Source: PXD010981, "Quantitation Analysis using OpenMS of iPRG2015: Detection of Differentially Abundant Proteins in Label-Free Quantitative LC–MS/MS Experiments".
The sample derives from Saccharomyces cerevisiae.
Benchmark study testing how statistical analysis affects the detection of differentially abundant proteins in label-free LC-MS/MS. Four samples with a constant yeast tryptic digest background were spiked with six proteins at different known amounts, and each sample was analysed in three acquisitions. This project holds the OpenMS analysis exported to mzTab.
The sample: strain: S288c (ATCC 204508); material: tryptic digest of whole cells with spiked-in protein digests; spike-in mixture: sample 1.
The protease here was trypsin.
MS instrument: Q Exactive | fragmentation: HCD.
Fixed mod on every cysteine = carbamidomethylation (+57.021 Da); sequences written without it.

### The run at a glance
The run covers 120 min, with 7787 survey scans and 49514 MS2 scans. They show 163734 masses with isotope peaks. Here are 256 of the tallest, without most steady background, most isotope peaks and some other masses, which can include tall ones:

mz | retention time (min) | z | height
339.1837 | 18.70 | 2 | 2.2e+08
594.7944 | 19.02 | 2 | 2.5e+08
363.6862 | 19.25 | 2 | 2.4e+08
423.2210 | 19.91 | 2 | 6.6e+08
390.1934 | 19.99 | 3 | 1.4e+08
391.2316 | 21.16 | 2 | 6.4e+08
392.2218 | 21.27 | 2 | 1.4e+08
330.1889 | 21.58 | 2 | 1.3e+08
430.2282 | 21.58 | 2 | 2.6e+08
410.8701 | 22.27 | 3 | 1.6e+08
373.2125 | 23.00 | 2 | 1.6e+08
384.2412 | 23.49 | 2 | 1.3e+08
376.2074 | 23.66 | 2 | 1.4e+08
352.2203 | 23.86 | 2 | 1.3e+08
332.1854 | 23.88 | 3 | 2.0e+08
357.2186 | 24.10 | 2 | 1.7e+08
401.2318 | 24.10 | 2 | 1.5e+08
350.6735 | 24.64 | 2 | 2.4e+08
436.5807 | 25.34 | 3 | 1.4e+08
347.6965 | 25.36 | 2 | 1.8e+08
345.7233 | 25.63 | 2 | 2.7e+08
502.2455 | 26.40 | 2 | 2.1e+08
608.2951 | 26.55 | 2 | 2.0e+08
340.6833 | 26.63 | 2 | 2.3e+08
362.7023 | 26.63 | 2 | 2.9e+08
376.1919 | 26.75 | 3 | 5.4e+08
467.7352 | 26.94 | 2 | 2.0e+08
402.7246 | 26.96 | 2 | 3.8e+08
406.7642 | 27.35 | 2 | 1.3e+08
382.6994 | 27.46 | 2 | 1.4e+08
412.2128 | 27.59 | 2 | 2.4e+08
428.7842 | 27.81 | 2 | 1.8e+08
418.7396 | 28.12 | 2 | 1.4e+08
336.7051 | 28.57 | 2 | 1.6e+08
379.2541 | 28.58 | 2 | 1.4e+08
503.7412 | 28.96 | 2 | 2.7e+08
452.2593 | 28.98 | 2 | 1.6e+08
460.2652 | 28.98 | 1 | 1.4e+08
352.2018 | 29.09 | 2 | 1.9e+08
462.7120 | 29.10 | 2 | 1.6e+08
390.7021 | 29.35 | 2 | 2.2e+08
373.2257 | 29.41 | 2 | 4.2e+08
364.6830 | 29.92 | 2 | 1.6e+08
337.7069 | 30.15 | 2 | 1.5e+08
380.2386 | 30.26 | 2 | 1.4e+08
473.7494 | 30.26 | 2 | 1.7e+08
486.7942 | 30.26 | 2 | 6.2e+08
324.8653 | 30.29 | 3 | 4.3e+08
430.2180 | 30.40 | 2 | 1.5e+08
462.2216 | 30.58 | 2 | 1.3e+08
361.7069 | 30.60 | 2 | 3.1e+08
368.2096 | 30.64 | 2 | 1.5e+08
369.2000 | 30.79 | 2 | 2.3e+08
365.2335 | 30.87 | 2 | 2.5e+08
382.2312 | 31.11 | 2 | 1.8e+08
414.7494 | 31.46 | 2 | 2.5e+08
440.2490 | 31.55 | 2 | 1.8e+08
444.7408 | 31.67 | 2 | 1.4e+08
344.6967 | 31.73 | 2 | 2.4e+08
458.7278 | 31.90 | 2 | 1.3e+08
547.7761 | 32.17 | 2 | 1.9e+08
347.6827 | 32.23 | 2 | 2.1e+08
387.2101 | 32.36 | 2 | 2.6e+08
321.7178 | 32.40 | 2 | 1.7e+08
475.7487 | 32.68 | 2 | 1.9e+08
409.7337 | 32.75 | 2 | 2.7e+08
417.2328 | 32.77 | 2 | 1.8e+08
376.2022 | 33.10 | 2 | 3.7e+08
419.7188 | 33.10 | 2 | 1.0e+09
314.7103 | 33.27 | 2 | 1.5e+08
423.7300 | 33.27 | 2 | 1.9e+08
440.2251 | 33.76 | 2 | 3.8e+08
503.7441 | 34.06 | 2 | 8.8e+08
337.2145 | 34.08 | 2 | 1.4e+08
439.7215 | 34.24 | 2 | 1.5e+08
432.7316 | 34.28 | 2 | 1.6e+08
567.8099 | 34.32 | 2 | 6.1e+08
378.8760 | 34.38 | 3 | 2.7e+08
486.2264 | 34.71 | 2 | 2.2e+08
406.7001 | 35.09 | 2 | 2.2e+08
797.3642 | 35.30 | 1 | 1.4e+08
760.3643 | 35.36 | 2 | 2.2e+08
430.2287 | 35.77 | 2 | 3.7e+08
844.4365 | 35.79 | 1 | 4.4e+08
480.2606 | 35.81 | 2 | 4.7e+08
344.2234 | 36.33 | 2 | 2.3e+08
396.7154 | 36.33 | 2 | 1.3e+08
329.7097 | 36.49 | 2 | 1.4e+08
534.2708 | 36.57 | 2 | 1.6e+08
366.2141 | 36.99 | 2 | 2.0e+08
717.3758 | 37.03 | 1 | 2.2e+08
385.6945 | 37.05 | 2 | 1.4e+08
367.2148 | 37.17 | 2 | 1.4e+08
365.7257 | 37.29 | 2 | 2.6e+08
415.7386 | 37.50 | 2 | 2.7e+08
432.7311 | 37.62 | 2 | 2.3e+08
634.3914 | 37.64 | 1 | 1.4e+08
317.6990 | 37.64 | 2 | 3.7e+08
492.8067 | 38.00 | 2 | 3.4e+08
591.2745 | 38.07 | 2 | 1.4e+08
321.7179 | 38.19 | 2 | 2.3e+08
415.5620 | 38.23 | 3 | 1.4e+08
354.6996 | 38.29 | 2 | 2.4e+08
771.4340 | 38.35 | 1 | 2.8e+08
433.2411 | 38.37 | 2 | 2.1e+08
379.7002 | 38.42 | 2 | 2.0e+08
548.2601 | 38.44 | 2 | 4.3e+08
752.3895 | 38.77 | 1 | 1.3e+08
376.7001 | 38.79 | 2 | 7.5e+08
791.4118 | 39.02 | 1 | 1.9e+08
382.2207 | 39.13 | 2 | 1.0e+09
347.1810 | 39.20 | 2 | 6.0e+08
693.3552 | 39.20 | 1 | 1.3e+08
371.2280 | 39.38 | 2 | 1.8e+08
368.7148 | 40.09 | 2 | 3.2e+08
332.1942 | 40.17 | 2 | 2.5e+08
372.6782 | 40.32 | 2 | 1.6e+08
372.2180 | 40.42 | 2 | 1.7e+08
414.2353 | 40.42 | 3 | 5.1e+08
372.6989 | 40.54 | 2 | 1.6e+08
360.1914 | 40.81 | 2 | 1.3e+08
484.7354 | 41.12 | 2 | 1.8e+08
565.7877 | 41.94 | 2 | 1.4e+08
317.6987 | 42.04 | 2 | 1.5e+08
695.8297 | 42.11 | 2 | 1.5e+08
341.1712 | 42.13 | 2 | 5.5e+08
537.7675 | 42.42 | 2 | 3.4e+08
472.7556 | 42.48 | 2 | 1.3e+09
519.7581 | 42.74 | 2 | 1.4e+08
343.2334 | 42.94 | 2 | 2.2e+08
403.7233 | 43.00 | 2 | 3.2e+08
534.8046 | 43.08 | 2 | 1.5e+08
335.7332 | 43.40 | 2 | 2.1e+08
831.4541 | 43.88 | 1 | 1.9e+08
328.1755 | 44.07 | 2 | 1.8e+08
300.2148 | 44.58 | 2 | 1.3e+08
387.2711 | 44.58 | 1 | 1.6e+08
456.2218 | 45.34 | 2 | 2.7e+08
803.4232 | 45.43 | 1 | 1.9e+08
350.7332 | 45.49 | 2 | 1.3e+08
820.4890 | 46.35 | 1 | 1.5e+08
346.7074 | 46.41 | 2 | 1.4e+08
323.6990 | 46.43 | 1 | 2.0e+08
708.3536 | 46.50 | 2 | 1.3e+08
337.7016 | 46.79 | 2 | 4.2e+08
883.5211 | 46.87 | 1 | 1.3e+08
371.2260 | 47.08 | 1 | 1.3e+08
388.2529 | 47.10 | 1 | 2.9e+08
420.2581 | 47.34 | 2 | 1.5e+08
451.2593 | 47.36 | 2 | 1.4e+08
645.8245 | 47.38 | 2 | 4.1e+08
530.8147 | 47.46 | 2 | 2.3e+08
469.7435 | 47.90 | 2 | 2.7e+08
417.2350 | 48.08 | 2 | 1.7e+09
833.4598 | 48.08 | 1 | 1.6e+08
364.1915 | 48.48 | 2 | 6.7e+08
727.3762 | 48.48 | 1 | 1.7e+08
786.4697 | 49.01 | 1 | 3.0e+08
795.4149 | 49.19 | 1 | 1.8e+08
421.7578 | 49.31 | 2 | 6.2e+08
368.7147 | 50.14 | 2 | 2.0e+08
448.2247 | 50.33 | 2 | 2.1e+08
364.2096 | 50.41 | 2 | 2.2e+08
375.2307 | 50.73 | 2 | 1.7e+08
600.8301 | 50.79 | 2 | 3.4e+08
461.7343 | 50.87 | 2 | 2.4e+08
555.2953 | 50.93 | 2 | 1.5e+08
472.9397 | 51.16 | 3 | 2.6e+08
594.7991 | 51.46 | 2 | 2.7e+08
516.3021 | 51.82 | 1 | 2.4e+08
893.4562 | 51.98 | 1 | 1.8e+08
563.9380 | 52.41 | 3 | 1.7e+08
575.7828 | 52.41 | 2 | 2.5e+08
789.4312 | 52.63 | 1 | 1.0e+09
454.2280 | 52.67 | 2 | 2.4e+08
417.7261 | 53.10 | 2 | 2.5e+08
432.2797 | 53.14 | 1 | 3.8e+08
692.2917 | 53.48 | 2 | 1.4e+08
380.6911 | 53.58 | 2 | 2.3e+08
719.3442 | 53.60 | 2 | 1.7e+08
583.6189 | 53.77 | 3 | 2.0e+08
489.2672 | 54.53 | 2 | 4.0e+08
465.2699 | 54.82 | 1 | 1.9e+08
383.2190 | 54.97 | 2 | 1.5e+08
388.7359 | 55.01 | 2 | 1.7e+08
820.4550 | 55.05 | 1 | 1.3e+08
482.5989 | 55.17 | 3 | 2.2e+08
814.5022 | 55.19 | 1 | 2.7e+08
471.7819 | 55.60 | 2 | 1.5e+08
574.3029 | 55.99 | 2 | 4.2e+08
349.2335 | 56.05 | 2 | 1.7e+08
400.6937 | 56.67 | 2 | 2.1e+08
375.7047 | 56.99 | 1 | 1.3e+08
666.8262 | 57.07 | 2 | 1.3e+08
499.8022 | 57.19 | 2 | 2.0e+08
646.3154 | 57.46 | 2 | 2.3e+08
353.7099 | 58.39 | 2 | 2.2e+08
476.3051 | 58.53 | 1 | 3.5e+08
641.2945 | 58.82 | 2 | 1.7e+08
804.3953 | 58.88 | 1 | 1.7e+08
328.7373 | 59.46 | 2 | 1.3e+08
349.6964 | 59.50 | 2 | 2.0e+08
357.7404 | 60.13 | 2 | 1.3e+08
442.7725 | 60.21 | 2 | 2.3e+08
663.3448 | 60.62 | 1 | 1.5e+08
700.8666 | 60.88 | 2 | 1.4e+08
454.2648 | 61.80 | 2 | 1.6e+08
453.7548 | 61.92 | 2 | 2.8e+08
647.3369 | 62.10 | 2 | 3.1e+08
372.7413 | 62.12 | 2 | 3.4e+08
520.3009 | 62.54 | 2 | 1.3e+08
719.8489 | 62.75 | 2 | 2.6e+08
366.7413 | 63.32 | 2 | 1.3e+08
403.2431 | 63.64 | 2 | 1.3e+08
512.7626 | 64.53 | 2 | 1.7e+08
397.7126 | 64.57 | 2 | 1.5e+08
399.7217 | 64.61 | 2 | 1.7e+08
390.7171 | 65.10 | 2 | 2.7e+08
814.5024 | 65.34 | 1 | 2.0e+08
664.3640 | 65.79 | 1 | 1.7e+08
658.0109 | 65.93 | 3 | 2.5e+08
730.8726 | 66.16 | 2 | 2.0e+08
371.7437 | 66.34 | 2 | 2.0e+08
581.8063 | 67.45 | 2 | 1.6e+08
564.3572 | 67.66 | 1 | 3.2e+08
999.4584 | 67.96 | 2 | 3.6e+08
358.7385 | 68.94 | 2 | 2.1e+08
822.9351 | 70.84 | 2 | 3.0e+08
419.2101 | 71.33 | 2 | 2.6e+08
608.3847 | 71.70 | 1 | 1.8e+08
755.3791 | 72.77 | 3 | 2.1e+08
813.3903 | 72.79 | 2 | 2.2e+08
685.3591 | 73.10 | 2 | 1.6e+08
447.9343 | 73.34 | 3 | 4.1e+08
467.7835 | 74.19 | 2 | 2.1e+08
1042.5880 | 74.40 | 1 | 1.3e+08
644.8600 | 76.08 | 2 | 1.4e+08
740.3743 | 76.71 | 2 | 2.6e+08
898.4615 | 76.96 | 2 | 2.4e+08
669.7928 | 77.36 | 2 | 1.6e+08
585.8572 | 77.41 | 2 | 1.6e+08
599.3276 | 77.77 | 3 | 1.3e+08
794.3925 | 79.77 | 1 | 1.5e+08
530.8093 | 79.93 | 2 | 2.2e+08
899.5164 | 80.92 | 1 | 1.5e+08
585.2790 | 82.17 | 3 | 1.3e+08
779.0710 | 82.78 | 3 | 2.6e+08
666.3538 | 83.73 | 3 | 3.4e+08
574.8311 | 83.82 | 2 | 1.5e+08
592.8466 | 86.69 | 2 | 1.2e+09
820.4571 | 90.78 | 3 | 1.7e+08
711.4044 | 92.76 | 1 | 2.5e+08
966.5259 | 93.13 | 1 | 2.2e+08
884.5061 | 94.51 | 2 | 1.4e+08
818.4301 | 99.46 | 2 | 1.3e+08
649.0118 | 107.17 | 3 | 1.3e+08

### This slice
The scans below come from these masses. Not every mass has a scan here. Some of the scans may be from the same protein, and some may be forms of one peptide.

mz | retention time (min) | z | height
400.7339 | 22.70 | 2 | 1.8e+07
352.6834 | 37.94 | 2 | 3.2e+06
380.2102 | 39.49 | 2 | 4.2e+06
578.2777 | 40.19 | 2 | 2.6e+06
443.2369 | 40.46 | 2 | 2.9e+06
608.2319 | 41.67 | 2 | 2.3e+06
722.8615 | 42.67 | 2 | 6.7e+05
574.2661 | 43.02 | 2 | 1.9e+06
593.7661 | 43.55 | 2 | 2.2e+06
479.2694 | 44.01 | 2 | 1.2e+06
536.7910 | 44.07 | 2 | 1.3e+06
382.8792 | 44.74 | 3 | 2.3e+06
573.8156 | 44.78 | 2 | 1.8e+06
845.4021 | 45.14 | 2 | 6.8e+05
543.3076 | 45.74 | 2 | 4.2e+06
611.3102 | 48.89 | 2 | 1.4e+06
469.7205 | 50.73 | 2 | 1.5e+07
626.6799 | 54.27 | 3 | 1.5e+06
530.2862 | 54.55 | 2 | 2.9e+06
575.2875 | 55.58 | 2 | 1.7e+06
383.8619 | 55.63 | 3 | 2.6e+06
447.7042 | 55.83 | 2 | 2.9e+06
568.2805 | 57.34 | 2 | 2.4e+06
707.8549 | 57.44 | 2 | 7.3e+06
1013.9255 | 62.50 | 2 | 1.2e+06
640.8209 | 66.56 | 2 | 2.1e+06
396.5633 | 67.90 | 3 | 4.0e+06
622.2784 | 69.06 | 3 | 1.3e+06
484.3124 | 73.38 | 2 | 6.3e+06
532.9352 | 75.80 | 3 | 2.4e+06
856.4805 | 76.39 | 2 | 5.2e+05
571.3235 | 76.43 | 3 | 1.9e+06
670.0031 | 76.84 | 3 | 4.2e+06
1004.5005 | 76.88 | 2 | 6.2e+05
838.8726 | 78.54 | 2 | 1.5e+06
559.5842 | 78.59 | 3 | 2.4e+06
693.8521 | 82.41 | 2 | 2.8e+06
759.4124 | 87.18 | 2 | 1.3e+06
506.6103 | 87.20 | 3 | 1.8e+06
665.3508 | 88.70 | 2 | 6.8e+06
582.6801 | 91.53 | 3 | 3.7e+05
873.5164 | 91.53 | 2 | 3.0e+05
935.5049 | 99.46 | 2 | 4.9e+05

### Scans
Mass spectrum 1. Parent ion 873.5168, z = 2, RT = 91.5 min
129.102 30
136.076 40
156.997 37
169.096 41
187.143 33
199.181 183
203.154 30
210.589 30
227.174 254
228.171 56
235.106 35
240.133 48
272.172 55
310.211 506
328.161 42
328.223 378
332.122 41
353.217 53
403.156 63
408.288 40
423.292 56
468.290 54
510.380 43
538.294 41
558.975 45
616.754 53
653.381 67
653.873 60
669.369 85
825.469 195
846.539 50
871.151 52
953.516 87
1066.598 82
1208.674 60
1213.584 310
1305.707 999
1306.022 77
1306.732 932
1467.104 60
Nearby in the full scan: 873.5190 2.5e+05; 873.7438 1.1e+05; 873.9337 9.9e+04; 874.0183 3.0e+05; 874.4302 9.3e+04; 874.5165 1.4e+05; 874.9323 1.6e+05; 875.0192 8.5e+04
Call: IITIPAALQGVSNPVPR
Probability correct: 99%
Matched peaks:
- int PA, 169.096
- a2, 199.181
- b2, 227.174
- int PAA, 240.133
- y2, 272.172
- b3-H2O, 310.211
- b3, 328.223
- int IPAA, 353.217
- b4-H2O, 423.292
- y4, 468.290
- y6, 669.369
- y8, 825.469
- y9, 953.516
- y10, 1066.598
- y12, 1208.674
- y13, 1305.707

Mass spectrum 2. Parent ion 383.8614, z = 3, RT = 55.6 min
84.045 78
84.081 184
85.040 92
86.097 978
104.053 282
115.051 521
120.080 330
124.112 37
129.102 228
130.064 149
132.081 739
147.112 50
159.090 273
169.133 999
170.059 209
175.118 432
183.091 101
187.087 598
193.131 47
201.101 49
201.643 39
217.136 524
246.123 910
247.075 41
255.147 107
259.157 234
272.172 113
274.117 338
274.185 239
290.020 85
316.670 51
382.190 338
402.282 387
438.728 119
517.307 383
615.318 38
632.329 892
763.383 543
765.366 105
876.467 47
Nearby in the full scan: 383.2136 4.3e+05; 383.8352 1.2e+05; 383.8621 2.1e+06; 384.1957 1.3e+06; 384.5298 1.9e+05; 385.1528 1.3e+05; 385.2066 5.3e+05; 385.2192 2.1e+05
Call: SWLMDDKVR
Probability correct: 99%
Matched peaks:
- Imm-K-NH3, 84.081
- Imm-L/I, 86.097
- Imm-M, 104.053
- Imm-W, 159.090
- y1, 175.118
- y3-NH3 2+, 193.131
- y3 2+, 201.643
- a2, 246.123
- int MD, 247.075
- y4 2+, 259.157
- b2, 274.117
- y2, 274.185
- y5 2+, 316.670
- y6 2+, 382.190
- y3, 402.282
- y7 2+, 438.728
- y4, 517.307
- y5, 632.329
- y6, 763.383
- y7, 876.467

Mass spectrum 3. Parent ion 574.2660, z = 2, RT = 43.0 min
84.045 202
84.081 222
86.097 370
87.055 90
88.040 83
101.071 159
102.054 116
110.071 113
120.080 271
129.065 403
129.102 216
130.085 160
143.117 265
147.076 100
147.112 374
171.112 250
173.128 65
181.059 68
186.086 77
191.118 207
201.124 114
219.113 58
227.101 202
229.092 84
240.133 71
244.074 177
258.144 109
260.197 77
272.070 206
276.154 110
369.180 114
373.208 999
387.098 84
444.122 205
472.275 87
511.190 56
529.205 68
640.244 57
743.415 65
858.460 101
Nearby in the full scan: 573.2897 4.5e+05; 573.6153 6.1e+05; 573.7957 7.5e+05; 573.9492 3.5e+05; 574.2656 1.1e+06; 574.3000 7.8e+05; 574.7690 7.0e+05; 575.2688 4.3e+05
Call: ECDGITVPEK
Probability correct: 99%
Matched peaks:
- Imm-E-H2O, 84.045
- Imm-K-NH3, 84.081
- Imm-L/I, 86.097
- Imm-D, 88.040
- a1, 102.054
- y1-H2O, 129.102
- y1-NH3, 130.085
- int GI-CO, 143.117
- y1, 147.112
- int GI, 171.112
- int TV-CO, 173.128
- int TV, 201.124
- int PE, 227.101
- y2-H2O, 258.144
- b2-H2O, 272.070
- y2, 276.154
- y3, 373.208
- b3-H2O, 387.098
- b4-H2O, 444.122
- y4, 472.275
- y8, 858.460

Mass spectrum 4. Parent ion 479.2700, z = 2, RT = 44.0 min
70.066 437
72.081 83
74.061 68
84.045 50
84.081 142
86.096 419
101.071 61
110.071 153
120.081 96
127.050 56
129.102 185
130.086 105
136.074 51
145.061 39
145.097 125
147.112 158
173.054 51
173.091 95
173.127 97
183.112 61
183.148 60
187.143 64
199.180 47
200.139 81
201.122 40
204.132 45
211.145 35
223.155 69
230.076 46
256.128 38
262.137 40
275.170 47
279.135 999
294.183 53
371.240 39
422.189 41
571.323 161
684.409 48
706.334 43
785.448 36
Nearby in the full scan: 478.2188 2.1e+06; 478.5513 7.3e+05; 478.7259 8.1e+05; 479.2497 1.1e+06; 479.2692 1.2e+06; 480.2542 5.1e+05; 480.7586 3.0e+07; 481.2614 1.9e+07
Call: TATIAEVPR
Probability correct: 60%
Matched peaks:
- Imm-P, 70.066
- Imm-V, 72.081
- a1, 74.061
- Imm-E-H2O, 84.045
- Imm-L/I, 86.096
- a2, 145.097
- b2, 173.091
- b3-H2O, 256.128
- y3, 371.240
- y5, 571.323
- y6, 684.409
- y7, 785.448

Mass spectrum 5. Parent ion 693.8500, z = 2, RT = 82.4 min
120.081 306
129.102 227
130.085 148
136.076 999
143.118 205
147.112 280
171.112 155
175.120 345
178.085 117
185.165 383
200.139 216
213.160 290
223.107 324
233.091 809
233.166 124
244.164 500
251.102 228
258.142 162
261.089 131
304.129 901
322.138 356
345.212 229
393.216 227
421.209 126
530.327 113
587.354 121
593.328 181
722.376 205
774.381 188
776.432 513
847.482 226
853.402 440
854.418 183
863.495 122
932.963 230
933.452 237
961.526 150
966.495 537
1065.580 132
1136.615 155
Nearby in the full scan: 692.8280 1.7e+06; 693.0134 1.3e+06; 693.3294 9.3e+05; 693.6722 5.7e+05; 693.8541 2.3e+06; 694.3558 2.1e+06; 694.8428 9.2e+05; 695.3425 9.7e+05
Call: YSAVLMEFTTPK
Probability correct: 99%
Matched peaks:
- Imm-F, 120.081
- y1-H2O, 129.102
- y1-NH3, 130.085
- Imm-Y, 136.076
- int AV-CO, 143.118
- y1, 147.112
- int AV, 171.112
- int VL-CO, 185.165
- int VL, 213.160
- a2, 223.107
- b2-H2O, 233.091
- y2, 244.164
- b2, 251.102
- int ME, 261.089
- b3-H2O, 304.129
- b3, 322.138
- y3, 345.212
- b4, 421.209
- y5, 593.328
- y6, 722.376
- y7, 853.402
- y8, 966.495
- y10, 1136.615

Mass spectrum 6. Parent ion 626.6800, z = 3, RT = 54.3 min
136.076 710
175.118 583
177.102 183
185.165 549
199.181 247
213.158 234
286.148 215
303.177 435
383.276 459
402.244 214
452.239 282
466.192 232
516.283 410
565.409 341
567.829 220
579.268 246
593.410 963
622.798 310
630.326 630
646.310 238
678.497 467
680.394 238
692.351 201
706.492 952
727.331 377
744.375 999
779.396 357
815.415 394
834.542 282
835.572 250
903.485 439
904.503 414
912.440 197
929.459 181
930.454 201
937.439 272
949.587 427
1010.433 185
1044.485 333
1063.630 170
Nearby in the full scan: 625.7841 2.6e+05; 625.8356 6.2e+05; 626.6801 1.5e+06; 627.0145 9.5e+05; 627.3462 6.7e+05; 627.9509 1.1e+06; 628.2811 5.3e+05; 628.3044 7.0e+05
Call: LLRPILQDNANNNVQR
Probability correct: 99%
Matched peaks:
- y1, 175.118
- a2, 199.181
- y2-NH3, 286.148
- y2, 303.177
- b3, 383.276
- y3, 402.244
- y4, 516.283
- b10 2+, 567.829
- b5, 593.410
- y5, 630.326
- a6, 678.497
- b6, 706.492
- y6, 744.375
- y7, 815.415
- b7, 834.542
- y8-NH3, 912.440
- y8, 929.459
- y8 13C, 930.454
- b8, 949.587
- y9, 1044.485
- b9, 1063.630

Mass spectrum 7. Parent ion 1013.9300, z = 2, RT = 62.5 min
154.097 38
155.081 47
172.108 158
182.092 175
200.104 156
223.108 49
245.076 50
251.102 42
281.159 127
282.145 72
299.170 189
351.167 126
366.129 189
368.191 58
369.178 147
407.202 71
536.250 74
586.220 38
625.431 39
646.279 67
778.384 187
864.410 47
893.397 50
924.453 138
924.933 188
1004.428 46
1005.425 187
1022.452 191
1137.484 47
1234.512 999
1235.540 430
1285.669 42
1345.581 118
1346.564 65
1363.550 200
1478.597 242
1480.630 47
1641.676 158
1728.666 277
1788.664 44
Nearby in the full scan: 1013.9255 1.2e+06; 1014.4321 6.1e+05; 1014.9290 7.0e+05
Call: QAVSYDEPDEDEIETMR
Probability correct: 99%
Matched peaks:
- a2, 172.108
- b2-H2O, 182.092
- b2, 200.104
- int SY-CO, 223.108
- int DE, 245.076
- int SY, 251.102
- b3-H2O, 281.159
- b3-NH3, 282.145
- b3, 299.170
- int SYD, 366.129
- b4-H2O, 368.191
- b4-NH3, 369.178
- y3, 407.202
- y4, 536.250
- b6-H2O, 646.279
- y6, 778.384
- y7, 893.397
- y8-H2O, 1004.428
- b9, 1005.425
- y8, 1022.452
- y9, 1137.484
- y10, 1234.512
- y11-H2O, 1345.581
- y11-NH3, 1346.564
- y11, 1363.550
- y12, 1478.597
- y13, 1641.676
- y14, 1728.666

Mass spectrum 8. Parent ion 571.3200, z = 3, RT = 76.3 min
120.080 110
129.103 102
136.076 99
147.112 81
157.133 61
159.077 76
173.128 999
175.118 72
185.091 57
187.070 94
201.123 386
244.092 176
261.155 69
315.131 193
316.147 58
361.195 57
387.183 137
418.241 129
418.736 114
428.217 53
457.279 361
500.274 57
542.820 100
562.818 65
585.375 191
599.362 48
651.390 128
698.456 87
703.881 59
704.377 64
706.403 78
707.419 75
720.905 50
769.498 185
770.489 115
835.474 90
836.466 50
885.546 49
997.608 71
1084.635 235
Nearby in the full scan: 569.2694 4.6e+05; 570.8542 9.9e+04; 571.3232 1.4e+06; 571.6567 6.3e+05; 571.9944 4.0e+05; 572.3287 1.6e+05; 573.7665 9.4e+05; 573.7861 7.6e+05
Call: SLADQISDIAIKPVNK
Probability correct: 90%
Matched peaks:
- y1-H2O, 129.103
- y1, 147.112
- int AD-CO, 159.077
- a2, 173.128
- int AD, 187.070
- b2, 201.123
- int DQ, 244.092
- y2, 261.155
- int ADQ, 315.131
- b4, 387.183
- int LADQ, 428.217
- y4, 457.279
- y10 2+, 542.820
- y5, 585.375
- y11 2+, 599.362
- y6, 698.456
- y13 2+, 720.905
- y7, 769.498
- y9, 997.608
- y10, 1084.635

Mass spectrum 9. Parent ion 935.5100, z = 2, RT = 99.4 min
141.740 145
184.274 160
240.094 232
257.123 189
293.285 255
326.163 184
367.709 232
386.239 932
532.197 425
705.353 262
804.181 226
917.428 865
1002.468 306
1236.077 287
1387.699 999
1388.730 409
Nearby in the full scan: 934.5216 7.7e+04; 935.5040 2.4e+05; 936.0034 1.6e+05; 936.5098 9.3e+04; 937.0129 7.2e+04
Call: ILQQPLLFPDGFDPAAK
Probability correct: 90%
Matched peaks:
- int QQ, 257.123
- y4, 386.239
- y7, 705.353
- y9, 917.428
- y13, 1387.699

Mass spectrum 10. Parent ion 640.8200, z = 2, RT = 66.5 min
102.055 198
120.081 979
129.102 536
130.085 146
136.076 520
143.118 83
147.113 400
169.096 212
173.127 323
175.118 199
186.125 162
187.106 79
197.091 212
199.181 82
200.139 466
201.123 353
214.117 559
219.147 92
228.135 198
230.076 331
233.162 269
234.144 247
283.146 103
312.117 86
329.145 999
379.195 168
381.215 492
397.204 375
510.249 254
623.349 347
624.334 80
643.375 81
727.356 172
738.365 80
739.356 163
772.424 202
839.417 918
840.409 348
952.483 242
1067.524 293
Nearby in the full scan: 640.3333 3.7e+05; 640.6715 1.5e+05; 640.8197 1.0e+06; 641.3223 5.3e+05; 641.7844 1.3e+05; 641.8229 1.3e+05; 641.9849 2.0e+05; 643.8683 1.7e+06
Call: VNDITDLEFSK
Probability correct: 99%
Matched peaks:
- Imm-E, 102.055
- Imm-F, 120.081
- y1-H2O, 129.102
- y1-NH3, 130.085
- y1, 147.113
- a2, 186.125
- b2-NH3, 197.091
- b2, 214.117
- int ND, 230.076
- y2, 234.144
- b3-NH3, 312.117
- b3, 329.145
- y3, 381.215
- y4, 510.249
- y5, 623.349
- y6, 738.365
- y7, 839.417
- y8, 952.483
- y9, 1067.524

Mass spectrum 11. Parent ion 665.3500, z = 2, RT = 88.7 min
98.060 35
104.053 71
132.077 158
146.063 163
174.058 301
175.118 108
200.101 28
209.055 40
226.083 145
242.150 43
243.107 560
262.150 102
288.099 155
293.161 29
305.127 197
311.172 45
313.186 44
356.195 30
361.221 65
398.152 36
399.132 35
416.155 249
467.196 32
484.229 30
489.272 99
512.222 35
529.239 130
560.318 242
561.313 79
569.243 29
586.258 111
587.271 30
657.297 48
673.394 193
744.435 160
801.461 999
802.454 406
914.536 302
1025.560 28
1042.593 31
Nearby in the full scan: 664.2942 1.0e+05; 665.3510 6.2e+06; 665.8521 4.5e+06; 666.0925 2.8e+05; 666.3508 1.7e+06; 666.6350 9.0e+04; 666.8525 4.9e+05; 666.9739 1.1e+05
Call: [Acetyl]-MNQLGALAQVSR
Probability correct: 99%
Matched peaks:
- Imm-M, 104.053
- a1, 146.063
- b1, 174.058
- y1, 175.118
- int AQ, 200.101
- int QL, 242.150
- int NQ, 243.107
- y2, 262.150
- b2, 288.099
- int LAQ, 313.186
- y3, 361.221
- b3-H2O, 398.152
- b3-NH3, 399.132
- b3, 416.155
- y4, 489.272
- b4-NH3, 512.222
- b4, 529.239
- y5, 560.318
- b5-NH3, 569.243
- b5, 586.258
- b6, 657.297
- y6, 673.394
- y7, 744.435
- y8, 801.461
- y9, 914.536
- y10-NH3, 1025.560
- y10, 1042.593

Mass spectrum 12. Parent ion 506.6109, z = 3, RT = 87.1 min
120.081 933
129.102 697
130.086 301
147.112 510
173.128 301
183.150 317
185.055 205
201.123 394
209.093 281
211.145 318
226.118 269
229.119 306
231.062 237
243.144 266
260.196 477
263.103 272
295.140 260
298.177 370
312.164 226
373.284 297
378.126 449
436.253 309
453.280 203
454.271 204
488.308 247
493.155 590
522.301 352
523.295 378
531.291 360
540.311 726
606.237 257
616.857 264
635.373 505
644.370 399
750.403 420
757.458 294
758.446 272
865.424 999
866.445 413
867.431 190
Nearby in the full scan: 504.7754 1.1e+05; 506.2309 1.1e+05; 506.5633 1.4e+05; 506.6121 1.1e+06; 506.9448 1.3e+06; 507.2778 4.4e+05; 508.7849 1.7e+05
Call: NKPLSIDDFDLLK
Probability correct: 99%
Matched peaks:
- Imm-F, 120.081
- y1-H2O, 129.102
- y1-NH3, 130.086
- y1, 147.112
- int LS-CO, 173.128
- int PL-CO, 183.150
- int LS, 201.123
- int PL, 211.145
- b2-NH3, 226.118
- int ID, 229.119
- int DD, 231.062
- b2, 243.144
- y2, 260.196
- int DF, 263.103
- int PLS, 298.177
- y3, 373.284
- int DDF, 378.126
- b4-NH3, 436.253
- b4, 453.280
- y4, 488.308
- int DDFD, 493.155
- b5-H2O, 522.301
- b5, 540.311
- y5, 635.373
- y6, 750.403
- y7, 865.424

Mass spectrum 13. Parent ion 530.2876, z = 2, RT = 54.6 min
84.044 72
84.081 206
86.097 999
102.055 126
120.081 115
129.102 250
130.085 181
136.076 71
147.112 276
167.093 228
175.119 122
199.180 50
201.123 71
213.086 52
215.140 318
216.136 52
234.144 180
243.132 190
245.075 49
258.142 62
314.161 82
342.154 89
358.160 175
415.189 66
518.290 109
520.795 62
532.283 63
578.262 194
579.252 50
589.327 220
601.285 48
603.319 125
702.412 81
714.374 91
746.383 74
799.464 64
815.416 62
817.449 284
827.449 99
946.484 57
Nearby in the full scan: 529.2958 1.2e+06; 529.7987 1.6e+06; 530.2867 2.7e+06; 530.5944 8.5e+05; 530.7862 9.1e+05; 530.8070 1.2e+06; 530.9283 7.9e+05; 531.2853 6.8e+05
Call: LEDIATIER
Probability correct: 99%
Matched peaks:
- Imm-E-H2O, 84.044
- Imm-L/I, 86.097
- Imm-E, 102.055
- y1, 175.119
- a2, 215.140
- b2, 243.132
- int ED, 245.075
- b3, 358.160
- y4, 518.290
- y5, 589.327
- y6, 702.412
- y7, 817.449
- y8, 946.484

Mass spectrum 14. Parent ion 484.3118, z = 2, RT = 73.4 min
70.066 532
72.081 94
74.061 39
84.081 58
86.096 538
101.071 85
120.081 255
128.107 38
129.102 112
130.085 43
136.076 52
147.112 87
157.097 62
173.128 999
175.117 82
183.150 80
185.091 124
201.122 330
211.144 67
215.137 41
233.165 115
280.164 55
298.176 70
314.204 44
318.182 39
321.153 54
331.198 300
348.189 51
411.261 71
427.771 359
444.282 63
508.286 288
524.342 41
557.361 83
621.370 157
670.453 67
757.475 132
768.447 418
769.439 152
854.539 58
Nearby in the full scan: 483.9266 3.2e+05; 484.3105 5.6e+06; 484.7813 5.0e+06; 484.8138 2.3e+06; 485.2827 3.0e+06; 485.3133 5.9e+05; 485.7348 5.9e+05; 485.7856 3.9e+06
Call: IPSILLPSK
Probability correct: 60%
Alternatives: IPSLLLPSK (prob. 40%)
Matched peaks (first sequence):
- Imm-P, 70.066
- Imm-K-NH3, 84.081
- Imm-L/I, 86.096
- y1-H2O, 129.102
- y1-NH3, 130.085
- y1, 147.112
- int PS-CO, 157.097
- int SI-CO, 173.128
- a2, 183.150
- int PS, 185.091
- int SI, 201.122
- b2, 211.144
- b3-H2O, 280.164
- b3, 298.176
- y3, 331.198
- b4, 411.261
- y8 2+, 427.771
- y4, 444.282
- b5, 524.342
- y5, 557.361
- y6, 670.453
- y7, 757.475
- y8, 854.539

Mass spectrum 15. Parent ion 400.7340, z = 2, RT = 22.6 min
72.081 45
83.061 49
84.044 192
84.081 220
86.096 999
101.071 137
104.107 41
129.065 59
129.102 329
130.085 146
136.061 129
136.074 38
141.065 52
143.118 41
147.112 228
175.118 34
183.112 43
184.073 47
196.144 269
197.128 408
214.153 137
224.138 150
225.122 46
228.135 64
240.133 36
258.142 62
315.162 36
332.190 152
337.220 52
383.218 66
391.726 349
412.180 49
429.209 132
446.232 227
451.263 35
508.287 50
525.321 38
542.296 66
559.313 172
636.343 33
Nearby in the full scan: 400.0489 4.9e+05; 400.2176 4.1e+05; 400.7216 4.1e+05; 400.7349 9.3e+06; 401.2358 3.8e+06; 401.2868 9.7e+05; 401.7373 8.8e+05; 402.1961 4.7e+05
Call: QLLNGQK
Probability correct: 99%
Matched peaks:
- Imm-Q-NH3, 84.044
- Imm-K-NH3, 84.081
- Imm-L/I, 86.096
- a1, 101.071
- y1-H2O, 129.102
- y1-NH3, 130.085
- y1, 147.112
- a2, 214.153
- b2-H2O, 224.138
- b2-NH3, 225.122
- int LN, 228.135
- y2-NH3, 258.142
- y3-NH3, 315.162
- y3, 332.190
- b3-H2O, 337.220
- p-H2O 2+, 391.726
- y4-NH3, 429.209
- y4, 446.232
- b4-H2O, 451.263
- b5-H2O, 508.287
- y5-NH3, 542.296
- y5, 559.313
- b6-H2O, 636.343

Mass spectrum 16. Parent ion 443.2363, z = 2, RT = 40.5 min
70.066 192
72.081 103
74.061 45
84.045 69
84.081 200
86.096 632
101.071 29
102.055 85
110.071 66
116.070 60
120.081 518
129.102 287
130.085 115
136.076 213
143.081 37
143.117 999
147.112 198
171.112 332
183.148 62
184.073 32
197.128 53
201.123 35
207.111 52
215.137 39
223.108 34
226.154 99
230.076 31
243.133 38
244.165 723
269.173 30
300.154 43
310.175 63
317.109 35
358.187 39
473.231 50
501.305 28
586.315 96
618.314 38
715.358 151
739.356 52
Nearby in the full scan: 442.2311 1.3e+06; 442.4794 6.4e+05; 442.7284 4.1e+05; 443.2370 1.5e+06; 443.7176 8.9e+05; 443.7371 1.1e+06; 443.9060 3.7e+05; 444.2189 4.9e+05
Call: GLELNDPK
Probability correct: 99%
Matched peaks:
- Imm-P, 70.066
- Imm-E-H2O, 84.045
- Imm-K-NH3, 84.081
- Imm-L/I, 86.096
- Imm-E, 102.055
- y1-H2O, 129.102
- y1-NH3, 130.085
- a2, 143.117
- y1, 147.112
- b2, 171.112
- int LE-CO, 215.137
- y2-H2O, 226.154
- int ND, 230.076
- int LE, 243.133
- y2, 244.165
- b3, 300.154
- y6 2+, 358.187
- y4, 473.231
- y5, 586.315
- y6, 715.358
- b7, 739.356

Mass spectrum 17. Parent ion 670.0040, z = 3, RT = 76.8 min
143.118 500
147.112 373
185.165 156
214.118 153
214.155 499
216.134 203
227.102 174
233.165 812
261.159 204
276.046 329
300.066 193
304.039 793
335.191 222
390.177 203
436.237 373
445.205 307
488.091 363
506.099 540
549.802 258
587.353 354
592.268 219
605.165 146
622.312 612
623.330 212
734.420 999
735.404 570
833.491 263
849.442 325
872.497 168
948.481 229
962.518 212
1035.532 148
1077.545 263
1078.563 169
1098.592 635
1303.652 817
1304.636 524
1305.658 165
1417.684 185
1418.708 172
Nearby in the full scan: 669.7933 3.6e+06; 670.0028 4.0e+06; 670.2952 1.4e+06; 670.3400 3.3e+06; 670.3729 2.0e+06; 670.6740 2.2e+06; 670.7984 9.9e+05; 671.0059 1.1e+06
Call: IFDSKNPEDLNIWTSTK
Probability correct: 99%
Matched peaks:
- y1, 147.112
- a2, 233.165
- b2, 261.159
- y3, 335.191
- y4, 436.237
- b4-H2O, 445.205
- y5, 622.312
- y6, 735.404
- y7, 849.442
- y8, 962.518
- y9, 1077.545
- y11, 1303.652
- y12, 1417.684

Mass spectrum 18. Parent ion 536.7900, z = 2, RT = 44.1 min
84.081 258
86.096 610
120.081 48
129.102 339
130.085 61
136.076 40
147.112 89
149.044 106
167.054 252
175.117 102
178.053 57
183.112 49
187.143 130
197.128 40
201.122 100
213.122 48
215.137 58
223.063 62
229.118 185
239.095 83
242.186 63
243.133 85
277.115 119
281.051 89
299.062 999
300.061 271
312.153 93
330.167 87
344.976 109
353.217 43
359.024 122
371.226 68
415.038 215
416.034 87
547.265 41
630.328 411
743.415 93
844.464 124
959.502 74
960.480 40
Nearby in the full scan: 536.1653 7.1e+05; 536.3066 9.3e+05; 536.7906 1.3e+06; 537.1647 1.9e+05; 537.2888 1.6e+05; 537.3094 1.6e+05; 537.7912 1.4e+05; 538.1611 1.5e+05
Call: IDTIGNGLNR
Probability correct: 99%
Matched peaks:
- Imm-L/I, 86.096
- y1, 175.117
- a2, 201.122
- b2, 229.118
- b3-H2O, 312.153
- b3, 330.167
- y6, 630.328
- y7, 743.415
- y8, 844.464
- y9, 959.502

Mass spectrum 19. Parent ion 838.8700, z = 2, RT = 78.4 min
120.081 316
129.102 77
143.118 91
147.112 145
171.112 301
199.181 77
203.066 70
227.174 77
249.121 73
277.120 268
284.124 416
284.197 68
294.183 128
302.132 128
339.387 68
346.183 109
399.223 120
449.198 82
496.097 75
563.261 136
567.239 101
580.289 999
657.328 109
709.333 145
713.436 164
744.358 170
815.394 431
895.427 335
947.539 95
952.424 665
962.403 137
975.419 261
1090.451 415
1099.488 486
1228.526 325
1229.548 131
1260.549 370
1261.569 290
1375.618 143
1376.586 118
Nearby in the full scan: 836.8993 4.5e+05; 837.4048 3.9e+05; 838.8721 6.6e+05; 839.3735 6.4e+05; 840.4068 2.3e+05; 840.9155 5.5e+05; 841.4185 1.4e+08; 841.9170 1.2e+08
Call: DSVFEFGWEPHGNR
Probability correct: 90%
Matched peaks:
- Imm-F, 120.081
- b2, 203.066
- b3-H2O, 284.124
- b3, 302.132
- y3, 346.183
- b4, 449.198
- y5-NH3, 563.261
- y5, 580.289
- y6, 709.333
- y7, 895.427
- y8, 952.424
- y9, 1099.488
- y10, 1228.526
- y11, 1375.618

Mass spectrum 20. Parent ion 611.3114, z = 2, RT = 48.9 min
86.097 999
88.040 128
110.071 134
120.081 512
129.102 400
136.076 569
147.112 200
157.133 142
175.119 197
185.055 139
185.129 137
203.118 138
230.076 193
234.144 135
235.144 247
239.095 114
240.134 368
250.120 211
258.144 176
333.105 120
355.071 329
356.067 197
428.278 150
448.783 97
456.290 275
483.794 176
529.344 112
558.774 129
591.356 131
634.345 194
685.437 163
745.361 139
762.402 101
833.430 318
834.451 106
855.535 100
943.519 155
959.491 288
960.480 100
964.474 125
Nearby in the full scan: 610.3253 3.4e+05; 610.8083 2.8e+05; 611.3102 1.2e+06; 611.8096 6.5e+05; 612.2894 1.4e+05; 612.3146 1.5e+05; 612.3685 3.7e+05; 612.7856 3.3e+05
Call: GSLMAQGETLSK
Probability correct: 99%
Matched peaks:
- Imm-L/I, 86.097
- y1-H2O, 129.102
- y1, 147.112
- y2, 234.144
- b3-H2O, 240.134
- b3, 258.144
- y6, 634.345
- y7, 762.402
- y8, 833.430
- y9, 964.474

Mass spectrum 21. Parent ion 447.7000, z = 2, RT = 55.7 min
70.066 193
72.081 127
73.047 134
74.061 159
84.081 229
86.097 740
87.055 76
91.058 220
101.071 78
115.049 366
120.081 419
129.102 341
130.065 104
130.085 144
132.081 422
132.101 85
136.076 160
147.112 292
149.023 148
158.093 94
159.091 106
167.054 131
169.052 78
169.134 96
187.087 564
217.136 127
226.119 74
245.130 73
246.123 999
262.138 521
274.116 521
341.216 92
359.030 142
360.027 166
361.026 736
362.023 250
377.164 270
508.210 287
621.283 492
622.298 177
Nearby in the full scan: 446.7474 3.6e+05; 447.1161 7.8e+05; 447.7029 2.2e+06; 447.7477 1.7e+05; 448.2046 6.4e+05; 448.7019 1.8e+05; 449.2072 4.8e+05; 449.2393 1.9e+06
Compared with scan 2, this peptide measures about 255.18 Da lighter. The peaks in common include that scan's b2. Shifted by that mass: scan 2's y4 to 262.138 (y2 here), y6 to 508.210 (y4 here), y7 to 621.283 (y5 here).
Call: SWLMDDK
Probability correct: 90%
Matched peaks:
- Imm-K-NH3, 84.081
- Imm-L/I, 86.097
- y1-H2O, 129.102
- y1-NH3, 130.085
- y1, 147.112
- Imm-W, 159.091
- int LM-CO, 217.136
- int LM, 245.130
- a2, 246.123
- y2, 262.138
- b2, 274.116
- y3, 377.164
- y4, 508.210
- y5, 621.283

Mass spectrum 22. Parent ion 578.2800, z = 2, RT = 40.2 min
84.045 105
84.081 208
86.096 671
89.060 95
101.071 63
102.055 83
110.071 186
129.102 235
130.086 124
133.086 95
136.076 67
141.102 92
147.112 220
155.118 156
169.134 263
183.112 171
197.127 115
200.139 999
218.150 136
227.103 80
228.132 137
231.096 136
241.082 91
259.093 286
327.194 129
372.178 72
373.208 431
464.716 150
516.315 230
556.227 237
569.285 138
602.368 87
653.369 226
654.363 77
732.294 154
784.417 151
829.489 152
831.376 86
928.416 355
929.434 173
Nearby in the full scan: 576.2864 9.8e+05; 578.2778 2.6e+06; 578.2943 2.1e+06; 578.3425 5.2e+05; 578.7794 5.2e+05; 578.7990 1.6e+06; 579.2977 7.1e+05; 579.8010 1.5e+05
Call: NIPVDEDPEK
Probability correct: 99%
Matched peaks:
- Imm-E-H2O, 84.045
- Imm-K-NH3, 84.081
- Imm-L/I, 86.096
- Imm-E, 102.055
- y1-H2O, 129.102
- y1-NH3, 130.086
- y1, 147.112
- int PV-CO, 169.134
- int PV, 197.127
- a2, 200.139
- int PE, 227.103
- b2, 228.132
- y3, 373.208
- y8 2+, 464.716
- int PVDED, 556.227
- p-H2O 2+, 569.285
- y6, 732.294
- y7, 831.376
- y8, 928.416

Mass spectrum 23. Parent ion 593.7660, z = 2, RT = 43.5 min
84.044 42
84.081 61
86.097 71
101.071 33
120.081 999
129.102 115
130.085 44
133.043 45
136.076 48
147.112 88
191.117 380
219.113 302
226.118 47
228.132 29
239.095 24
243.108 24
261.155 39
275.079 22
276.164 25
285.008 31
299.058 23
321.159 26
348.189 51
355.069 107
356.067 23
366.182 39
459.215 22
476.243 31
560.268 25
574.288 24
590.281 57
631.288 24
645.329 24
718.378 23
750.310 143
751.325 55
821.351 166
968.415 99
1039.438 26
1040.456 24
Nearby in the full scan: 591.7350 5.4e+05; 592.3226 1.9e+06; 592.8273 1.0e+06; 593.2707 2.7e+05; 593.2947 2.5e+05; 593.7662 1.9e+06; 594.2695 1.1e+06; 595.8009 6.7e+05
Call: FAFACNQSNK
Probability correct: 99%
Matched peaks:
- Imm-Q-NH3, 84.044
- Imm-K-NH3, 84.081
- Imm-Q, 101.071
- Imm-F, 120.081
- y1-H2O, 129.102
- y1-NH3, 130.085
- Imm-C(cam), 133.043
- y1, 147.112
- a2, 191.117
- b2, 219.113
- int NQ, 243.108
- y2, 261.155
- int CN, 275.079
- y3, 348.189
- b3, 366.182
- y4-NH3, 459.215
- y4, 476.243
- y5, 590.281
- y6, 750.310
- y7, 821.351
- y8, 968.415
- y9, 1039.438

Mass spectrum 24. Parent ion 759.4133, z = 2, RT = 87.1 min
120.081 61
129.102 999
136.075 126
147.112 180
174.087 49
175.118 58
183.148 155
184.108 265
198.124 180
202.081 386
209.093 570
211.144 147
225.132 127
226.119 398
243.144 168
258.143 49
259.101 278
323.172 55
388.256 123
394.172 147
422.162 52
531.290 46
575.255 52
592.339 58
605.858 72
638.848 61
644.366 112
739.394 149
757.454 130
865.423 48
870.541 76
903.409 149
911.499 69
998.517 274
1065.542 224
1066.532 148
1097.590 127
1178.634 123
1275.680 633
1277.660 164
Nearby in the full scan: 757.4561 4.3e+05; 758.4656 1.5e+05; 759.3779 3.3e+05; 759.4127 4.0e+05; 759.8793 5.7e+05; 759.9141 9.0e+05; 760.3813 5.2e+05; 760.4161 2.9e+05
The same neutral mass as scan 12, at another charge and at about the same time. The peaks in common include scan 12's b2, y1 and y7.
Call: NKPLSIDDFDLLK
Probability correct: 90%
Matched peaks:
- Imm-F, 120.081
- y1-H2O, 129.102
- y1, 147.112
- b2-H2O, 225.132
- b2-NH3, 226.119
- b2, 243.144
- b3-NH3, 323.172
- y7, 865.423
- y9, 1065.542
- y10, 1178.634
- y11, 1275.680

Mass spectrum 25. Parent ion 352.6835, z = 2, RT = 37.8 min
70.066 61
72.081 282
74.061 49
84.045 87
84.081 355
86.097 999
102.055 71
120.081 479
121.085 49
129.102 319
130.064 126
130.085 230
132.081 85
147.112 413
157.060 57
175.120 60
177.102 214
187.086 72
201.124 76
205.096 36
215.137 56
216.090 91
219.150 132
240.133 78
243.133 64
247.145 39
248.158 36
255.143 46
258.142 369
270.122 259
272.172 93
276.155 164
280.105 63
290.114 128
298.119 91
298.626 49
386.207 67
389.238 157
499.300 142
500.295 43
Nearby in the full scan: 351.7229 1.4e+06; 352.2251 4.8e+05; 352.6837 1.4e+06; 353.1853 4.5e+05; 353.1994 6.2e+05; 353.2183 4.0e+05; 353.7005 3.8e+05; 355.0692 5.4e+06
Call: unknown

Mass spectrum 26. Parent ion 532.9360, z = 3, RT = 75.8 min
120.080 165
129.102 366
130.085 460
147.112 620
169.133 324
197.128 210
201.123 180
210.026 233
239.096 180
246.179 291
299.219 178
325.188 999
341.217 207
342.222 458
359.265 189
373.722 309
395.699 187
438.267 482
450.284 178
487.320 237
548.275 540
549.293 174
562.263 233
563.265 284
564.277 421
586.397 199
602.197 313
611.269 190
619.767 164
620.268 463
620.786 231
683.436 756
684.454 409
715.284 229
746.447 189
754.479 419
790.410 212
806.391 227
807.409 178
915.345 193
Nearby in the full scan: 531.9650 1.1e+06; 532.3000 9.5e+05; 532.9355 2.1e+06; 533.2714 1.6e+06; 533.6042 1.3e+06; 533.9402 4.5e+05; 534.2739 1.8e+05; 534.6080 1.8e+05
Call: unidentified

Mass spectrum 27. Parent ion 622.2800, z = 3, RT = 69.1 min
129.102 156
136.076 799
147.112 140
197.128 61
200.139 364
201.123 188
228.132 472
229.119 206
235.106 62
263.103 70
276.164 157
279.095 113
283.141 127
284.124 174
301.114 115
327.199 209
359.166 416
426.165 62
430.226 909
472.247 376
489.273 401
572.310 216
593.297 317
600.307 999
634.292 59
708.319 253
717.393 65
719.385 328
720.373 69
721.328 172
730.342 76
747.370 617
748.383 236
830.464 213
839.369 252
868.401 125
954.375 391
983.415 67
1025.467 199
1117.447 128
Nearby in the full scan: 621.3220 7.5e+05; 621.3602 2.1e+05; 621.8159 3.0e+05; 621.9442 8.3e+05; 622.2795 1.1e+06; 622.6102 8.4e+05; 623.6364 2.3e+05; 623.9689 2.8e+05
Call: RSDLQFYDMDYPGEK picked at isotope +1
Probability correct: 99%
Matched peaks:
- y1-H2O, 129.102
- Imm-Y, 136.076
- y1, 147.112
- int DL-CO, 201.123
- int DL, 229.119
- int YD, 279.095
- int PGE, 284.124
- b3, 359.166
- int FYD, 426.165
- y4, 430.226
- b4, 472.247
- a5, 572.310
- y5, 593.297
- b5, 600.307
- y6, 708.319
- a6, 719.385
- b6-NH3, 730.342
- b6, 747.370
- y7, 839.369
- y8, 954.375
- b8, 1025.467
- y9, 1117.447

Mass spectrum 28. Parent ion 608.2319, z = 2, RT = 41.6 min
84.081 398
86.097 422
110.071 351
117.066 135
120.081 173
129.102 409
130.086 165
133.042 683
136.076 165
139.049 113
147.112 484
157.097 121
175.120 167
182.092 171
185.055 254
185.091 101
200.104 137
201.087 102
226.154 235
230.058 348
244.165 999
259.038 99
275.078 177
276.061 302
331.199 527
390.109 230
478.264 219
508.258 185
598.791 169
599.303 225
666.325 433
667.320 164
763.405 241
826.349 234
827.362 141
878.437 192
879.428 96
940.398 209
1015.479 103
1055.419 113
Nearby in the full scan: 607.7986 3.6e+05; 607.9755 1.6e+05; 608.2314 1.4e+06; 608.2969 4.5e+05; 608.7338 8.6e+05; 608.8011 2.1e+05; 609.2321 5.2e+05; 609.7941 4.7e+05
Call: CDNCGMFSPK
Probability correct: 99%
Matched peaks:
- Imm-K-NH3, 84.081
- Imm-F, 120.081
- y1-H2O, 129.102
- y1-NH3, 130.086
- a1, 133.042
- y1, 147.112
- int SP-CO, 157.097
- int SP, 185.091
- y2-H2O, 226.154
- y2, 244.165
- int NC, 275.078
- b2, 276.061
- y3, 331.199
- b3, 390.109
- y4, 478.264
- y6, 666.325
- y7, 826.349
- y8, 940.398
- y9, 1055.419

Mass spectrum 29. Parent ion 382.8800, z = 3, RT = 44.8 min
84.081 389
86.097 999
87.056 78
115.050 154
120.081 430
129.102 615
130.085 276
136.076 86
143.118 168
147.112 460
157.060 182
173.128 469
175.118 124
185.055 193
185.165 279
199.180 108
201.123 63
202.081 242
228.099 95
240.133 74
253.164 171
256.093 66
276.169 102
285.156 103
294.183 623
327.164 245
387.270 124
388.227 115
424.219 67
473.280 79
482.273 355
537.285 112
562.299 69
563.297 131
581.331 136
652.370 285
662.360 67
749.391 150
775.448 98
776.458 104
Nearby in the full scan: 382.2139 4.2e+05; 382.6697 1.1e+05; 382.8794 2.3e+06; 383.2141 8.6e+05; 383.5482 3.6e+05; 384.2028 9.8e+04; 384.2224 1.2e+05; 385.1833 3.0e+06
Call: SNAVIRPDFK
Probability correct: 99%
Matched peaks:
- Imm-K-NH3, 84.081
- Imm-L/I, 86.097
- Imm-N, 87.056
- Imm-F, 120.081
- y1-H2O, 129.102
- y1-NH3, 130.085
- y1, 147.112
- b2-NH3, 185.055
- b2, 202.081
- b3-NH3, 256.093
- y2-H2O, 276.169
- int NAV, 285.156
- y2, 294.183
- y6 2+, 388.227
- y8 2+, 473.280
- int IRPD, 482.273
- y5, 662.360
- y6, 775.448

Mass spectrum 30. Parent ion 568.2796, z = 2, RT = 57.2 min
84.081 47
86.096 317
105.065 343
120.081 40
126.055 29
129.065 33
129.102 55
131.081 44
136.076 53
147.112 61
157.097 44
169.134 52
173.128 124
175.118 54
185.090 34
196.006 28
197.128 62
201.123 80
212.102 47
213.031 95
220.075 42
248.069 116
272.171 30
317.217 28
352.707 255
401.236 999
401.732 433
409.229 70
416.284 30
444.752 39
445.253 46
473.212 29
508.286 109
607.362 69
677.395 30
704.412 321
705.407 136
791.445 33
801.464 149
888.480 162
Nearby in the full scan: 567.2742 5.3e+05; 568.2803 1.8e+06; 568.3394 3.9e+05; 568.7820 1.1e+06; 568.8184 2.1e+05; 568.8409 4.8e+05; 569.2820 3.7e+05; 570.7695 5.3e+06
Call: SCPNFNVGIK
Probability correct: 99%
Matched peaks:
- Imm-K-NH3, 84.081
- Imm-L/I, 86.096
- Imm-F, 120.081
- y1-H2O, 129.102
- y1, 147.112
- a2, 220.075
- b2, 248.069
- y3, 317.217
- y4, 416.284
- y8 2+, 444.752
- y6, 677.395
- y7, 791.445
- y8, 888.480

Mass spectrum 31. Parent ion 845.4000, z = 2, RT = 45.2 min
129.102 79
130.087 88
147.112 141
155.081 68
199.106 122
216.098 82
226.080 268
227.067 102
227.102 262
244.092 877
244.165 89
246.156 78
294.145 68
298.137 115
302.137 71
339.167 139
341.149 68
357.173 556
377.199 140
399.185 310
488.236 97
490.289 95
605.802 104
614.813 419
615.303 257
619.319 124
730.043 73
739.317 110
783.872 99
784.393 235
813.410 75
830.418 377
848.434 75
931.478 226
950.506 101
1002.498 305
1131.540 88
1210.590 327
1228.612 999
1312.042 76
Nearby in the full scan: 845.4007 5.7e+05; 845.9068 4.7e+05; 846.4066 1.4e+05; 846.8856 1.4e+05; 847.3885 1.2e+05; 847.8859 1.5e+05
Call: none found

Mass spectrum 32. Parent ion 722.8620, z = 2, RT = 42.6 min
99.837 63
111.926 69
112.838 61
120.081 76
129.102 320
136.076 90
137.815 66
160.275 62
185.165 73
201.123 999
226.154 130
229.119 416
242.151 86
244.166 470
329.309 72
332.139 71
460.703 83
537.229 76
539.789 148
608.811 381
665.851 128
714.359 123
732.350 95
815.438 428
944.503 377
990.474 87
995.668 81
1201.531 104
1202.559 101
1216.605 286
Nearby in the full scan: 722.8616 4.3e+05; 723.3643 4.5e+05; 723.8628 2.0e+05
Call: DLGTNEGFRPNPK
Probability correct: 90%
Matched peaks:
- Imm-F, 120.081
- y1-H2O, 129.102
- a2, 201.123
- y2-H2O, 226.154
- b2, 229.119
- y2, 244.166
- y11 2+, 608.811
- p-NH3 2+, 714.359
- y7, 815.438
- y8, 944.503
- b9, 990.474
- y11, 1216.605

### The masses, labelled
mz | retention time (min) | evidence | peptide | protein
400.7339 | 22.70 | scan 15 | QLLNGQK | RPL16A
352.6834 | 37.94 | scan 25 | not assigned | -
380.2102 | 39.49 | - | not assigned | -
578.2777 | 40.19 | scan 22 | NIPVDEDPEK | OSH6
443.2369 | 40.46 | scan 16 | GLELNDPK | BFR2
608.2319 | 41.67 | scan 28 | CDNCGMFSPK | RPA190
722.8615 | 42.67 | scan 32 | DLGTNEGFRPNPK | MSC6
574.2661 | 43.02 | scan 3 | ECDGITVPEK | MSC6
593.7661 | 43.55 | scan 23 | FAFACNQSNK | RFC4
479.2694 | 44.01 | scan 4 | TATIAEVPR (uncertain) | PRT1, if the peptide is right
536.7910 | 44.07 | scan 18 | IDTIGNGLNR | VSB1
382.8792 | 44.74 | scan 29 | SNAVIRPDFK | SEC18
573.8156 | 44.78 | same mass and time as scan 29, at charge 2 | SNAVIRPDFK | SEC18
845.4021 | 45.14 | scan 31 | not assigned | -
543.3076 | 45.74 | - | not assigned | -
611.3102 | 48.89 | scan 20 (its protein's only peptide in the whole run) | GSLMAQGETLSK | HDA3 (rests on one peptide)
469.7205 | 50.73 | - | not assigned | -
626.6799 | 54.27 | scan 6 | LLRPILQDNANNNVQR | POL2
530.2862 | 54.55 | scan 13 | LEDIATIER | NUP82
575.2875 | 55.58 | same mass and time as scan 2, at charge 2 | SWLMDDKVR | PRT1
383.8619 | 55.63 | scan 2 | SWLMDDKVR | PRT1
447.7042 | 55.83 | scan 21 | SWLMDDK | PRT1
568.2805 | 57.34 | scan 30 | SCPNFNVGIK | SEC18
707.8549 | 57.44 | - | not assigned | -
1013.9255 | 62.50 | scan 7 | QAVSYDEPDEDEIETMR | RPA190
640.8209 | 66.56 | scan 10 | VNDITDLEFSK | NUP82
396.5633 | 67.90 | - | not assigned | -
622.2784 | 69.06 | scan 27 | RSDLQFYDMDYPGEK picked at isotope +1 | PRT1
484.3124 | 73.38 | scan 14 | IPSILLPSK (I or L uncertain) | YPK1 (or a close relative)
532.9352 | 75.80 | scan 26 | not assigned | -
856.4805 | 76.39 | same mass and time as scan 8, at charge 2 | SLADQISDIAIKPVNK | BFR2
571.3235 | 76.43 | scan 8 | SLADQISDIAIKPVNK | BFR2
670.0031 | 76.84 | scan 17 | IFDSKNPEDLNIWTSTK | SVF1
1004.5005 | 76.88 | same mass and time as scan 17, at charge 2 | IFDSKNPEDLNIWTSTK | SVF1
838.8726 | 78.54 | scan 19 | DSVFEFGWEPHGNR | PRT1
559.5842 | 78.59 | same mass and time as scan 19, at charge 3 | DSVFEFGWEPHGNR | PRT1
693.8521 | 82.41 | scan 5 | YSAVLMEFTTPK | SVF1
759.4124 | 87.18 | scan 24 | NKPLSIDDFDLLK | YPK1 (or a close relative)
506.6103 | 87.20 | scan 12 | NKPLSIDDFDLLK | YPK1 (or a close relative)
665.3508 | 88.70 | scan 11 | [Acetyl]-MNQLGALAQVSR | YIP3
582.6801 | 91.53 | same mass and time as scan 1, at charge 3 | IITIPAALQGVSNPVPR | POL2
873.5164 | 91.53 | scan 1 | IITIPAALQGVSNPVPR | POL2
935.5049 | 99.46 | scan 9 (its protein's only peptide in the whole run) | ILQQPLLFPDGFDPAAK | YPK2 (rests on one peptide)

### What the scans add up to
- Scans 1 and 6: 2 peptides of DNA polymerase epsilon catalytic subunit A (POL2, P21951). These scans cover residues 205-220 and 1157-1173 of its 2222 residues.
- Scans 2, 19, 21 and 27: 4 peptides of Eukaryotic translation initiation factor 3 subunit B (PRT1, P06103). These scans cover residues 191-199, 487-500 and 573-587 of its 763 residues. Scan 4 may belong here too.
- Scans 3 and 32: 2 peptides of Meiotic sister-chromatid recombination protein 6, mitochondrial (MSC6, Q08818). These scans cover residues 662-674 and 681-690 of its 692 residues.
- Scans 5 and 17: 2 peptides of Ceramide-binding protein SVF1 (SVF1, Q05515). These scans cover residues 94-110 and 289-300 of its 481 residues.
- Scans 7 and 28: 2 peptides of DNA-directed RNA polymerase I subunit RPA190 (RPA190, P10964). These scans cover residues 233-242 and 1380-1396 of its 1664 residues.
- Scans 8 and 16: 2 peptides of Protein BFR2 (BFR2, Q06631). These scans cover residues 4-19 and 72-79 of its 534 residues.
- Scans 10 and 13: 2 peptides of Nucleoporin NUP82 (NUP82, P40368). These scans cover residues 179-189 and 414-422 of its 713 residues.
- Scans 12, 14 and 24: 2 peptides of Serine/threonine-protein kinase YPK1 (YPK1, P12688). These scans cover residues 258-266 and 339-351 of its 680 residues. Each could also come from a close relative.
- Scans 29 and 30: 2 peptides of Vesicular-fusion protein SEC18 (SEC18, P18759). These scans cover residues 226-235 and 722-731 of its 758 residues.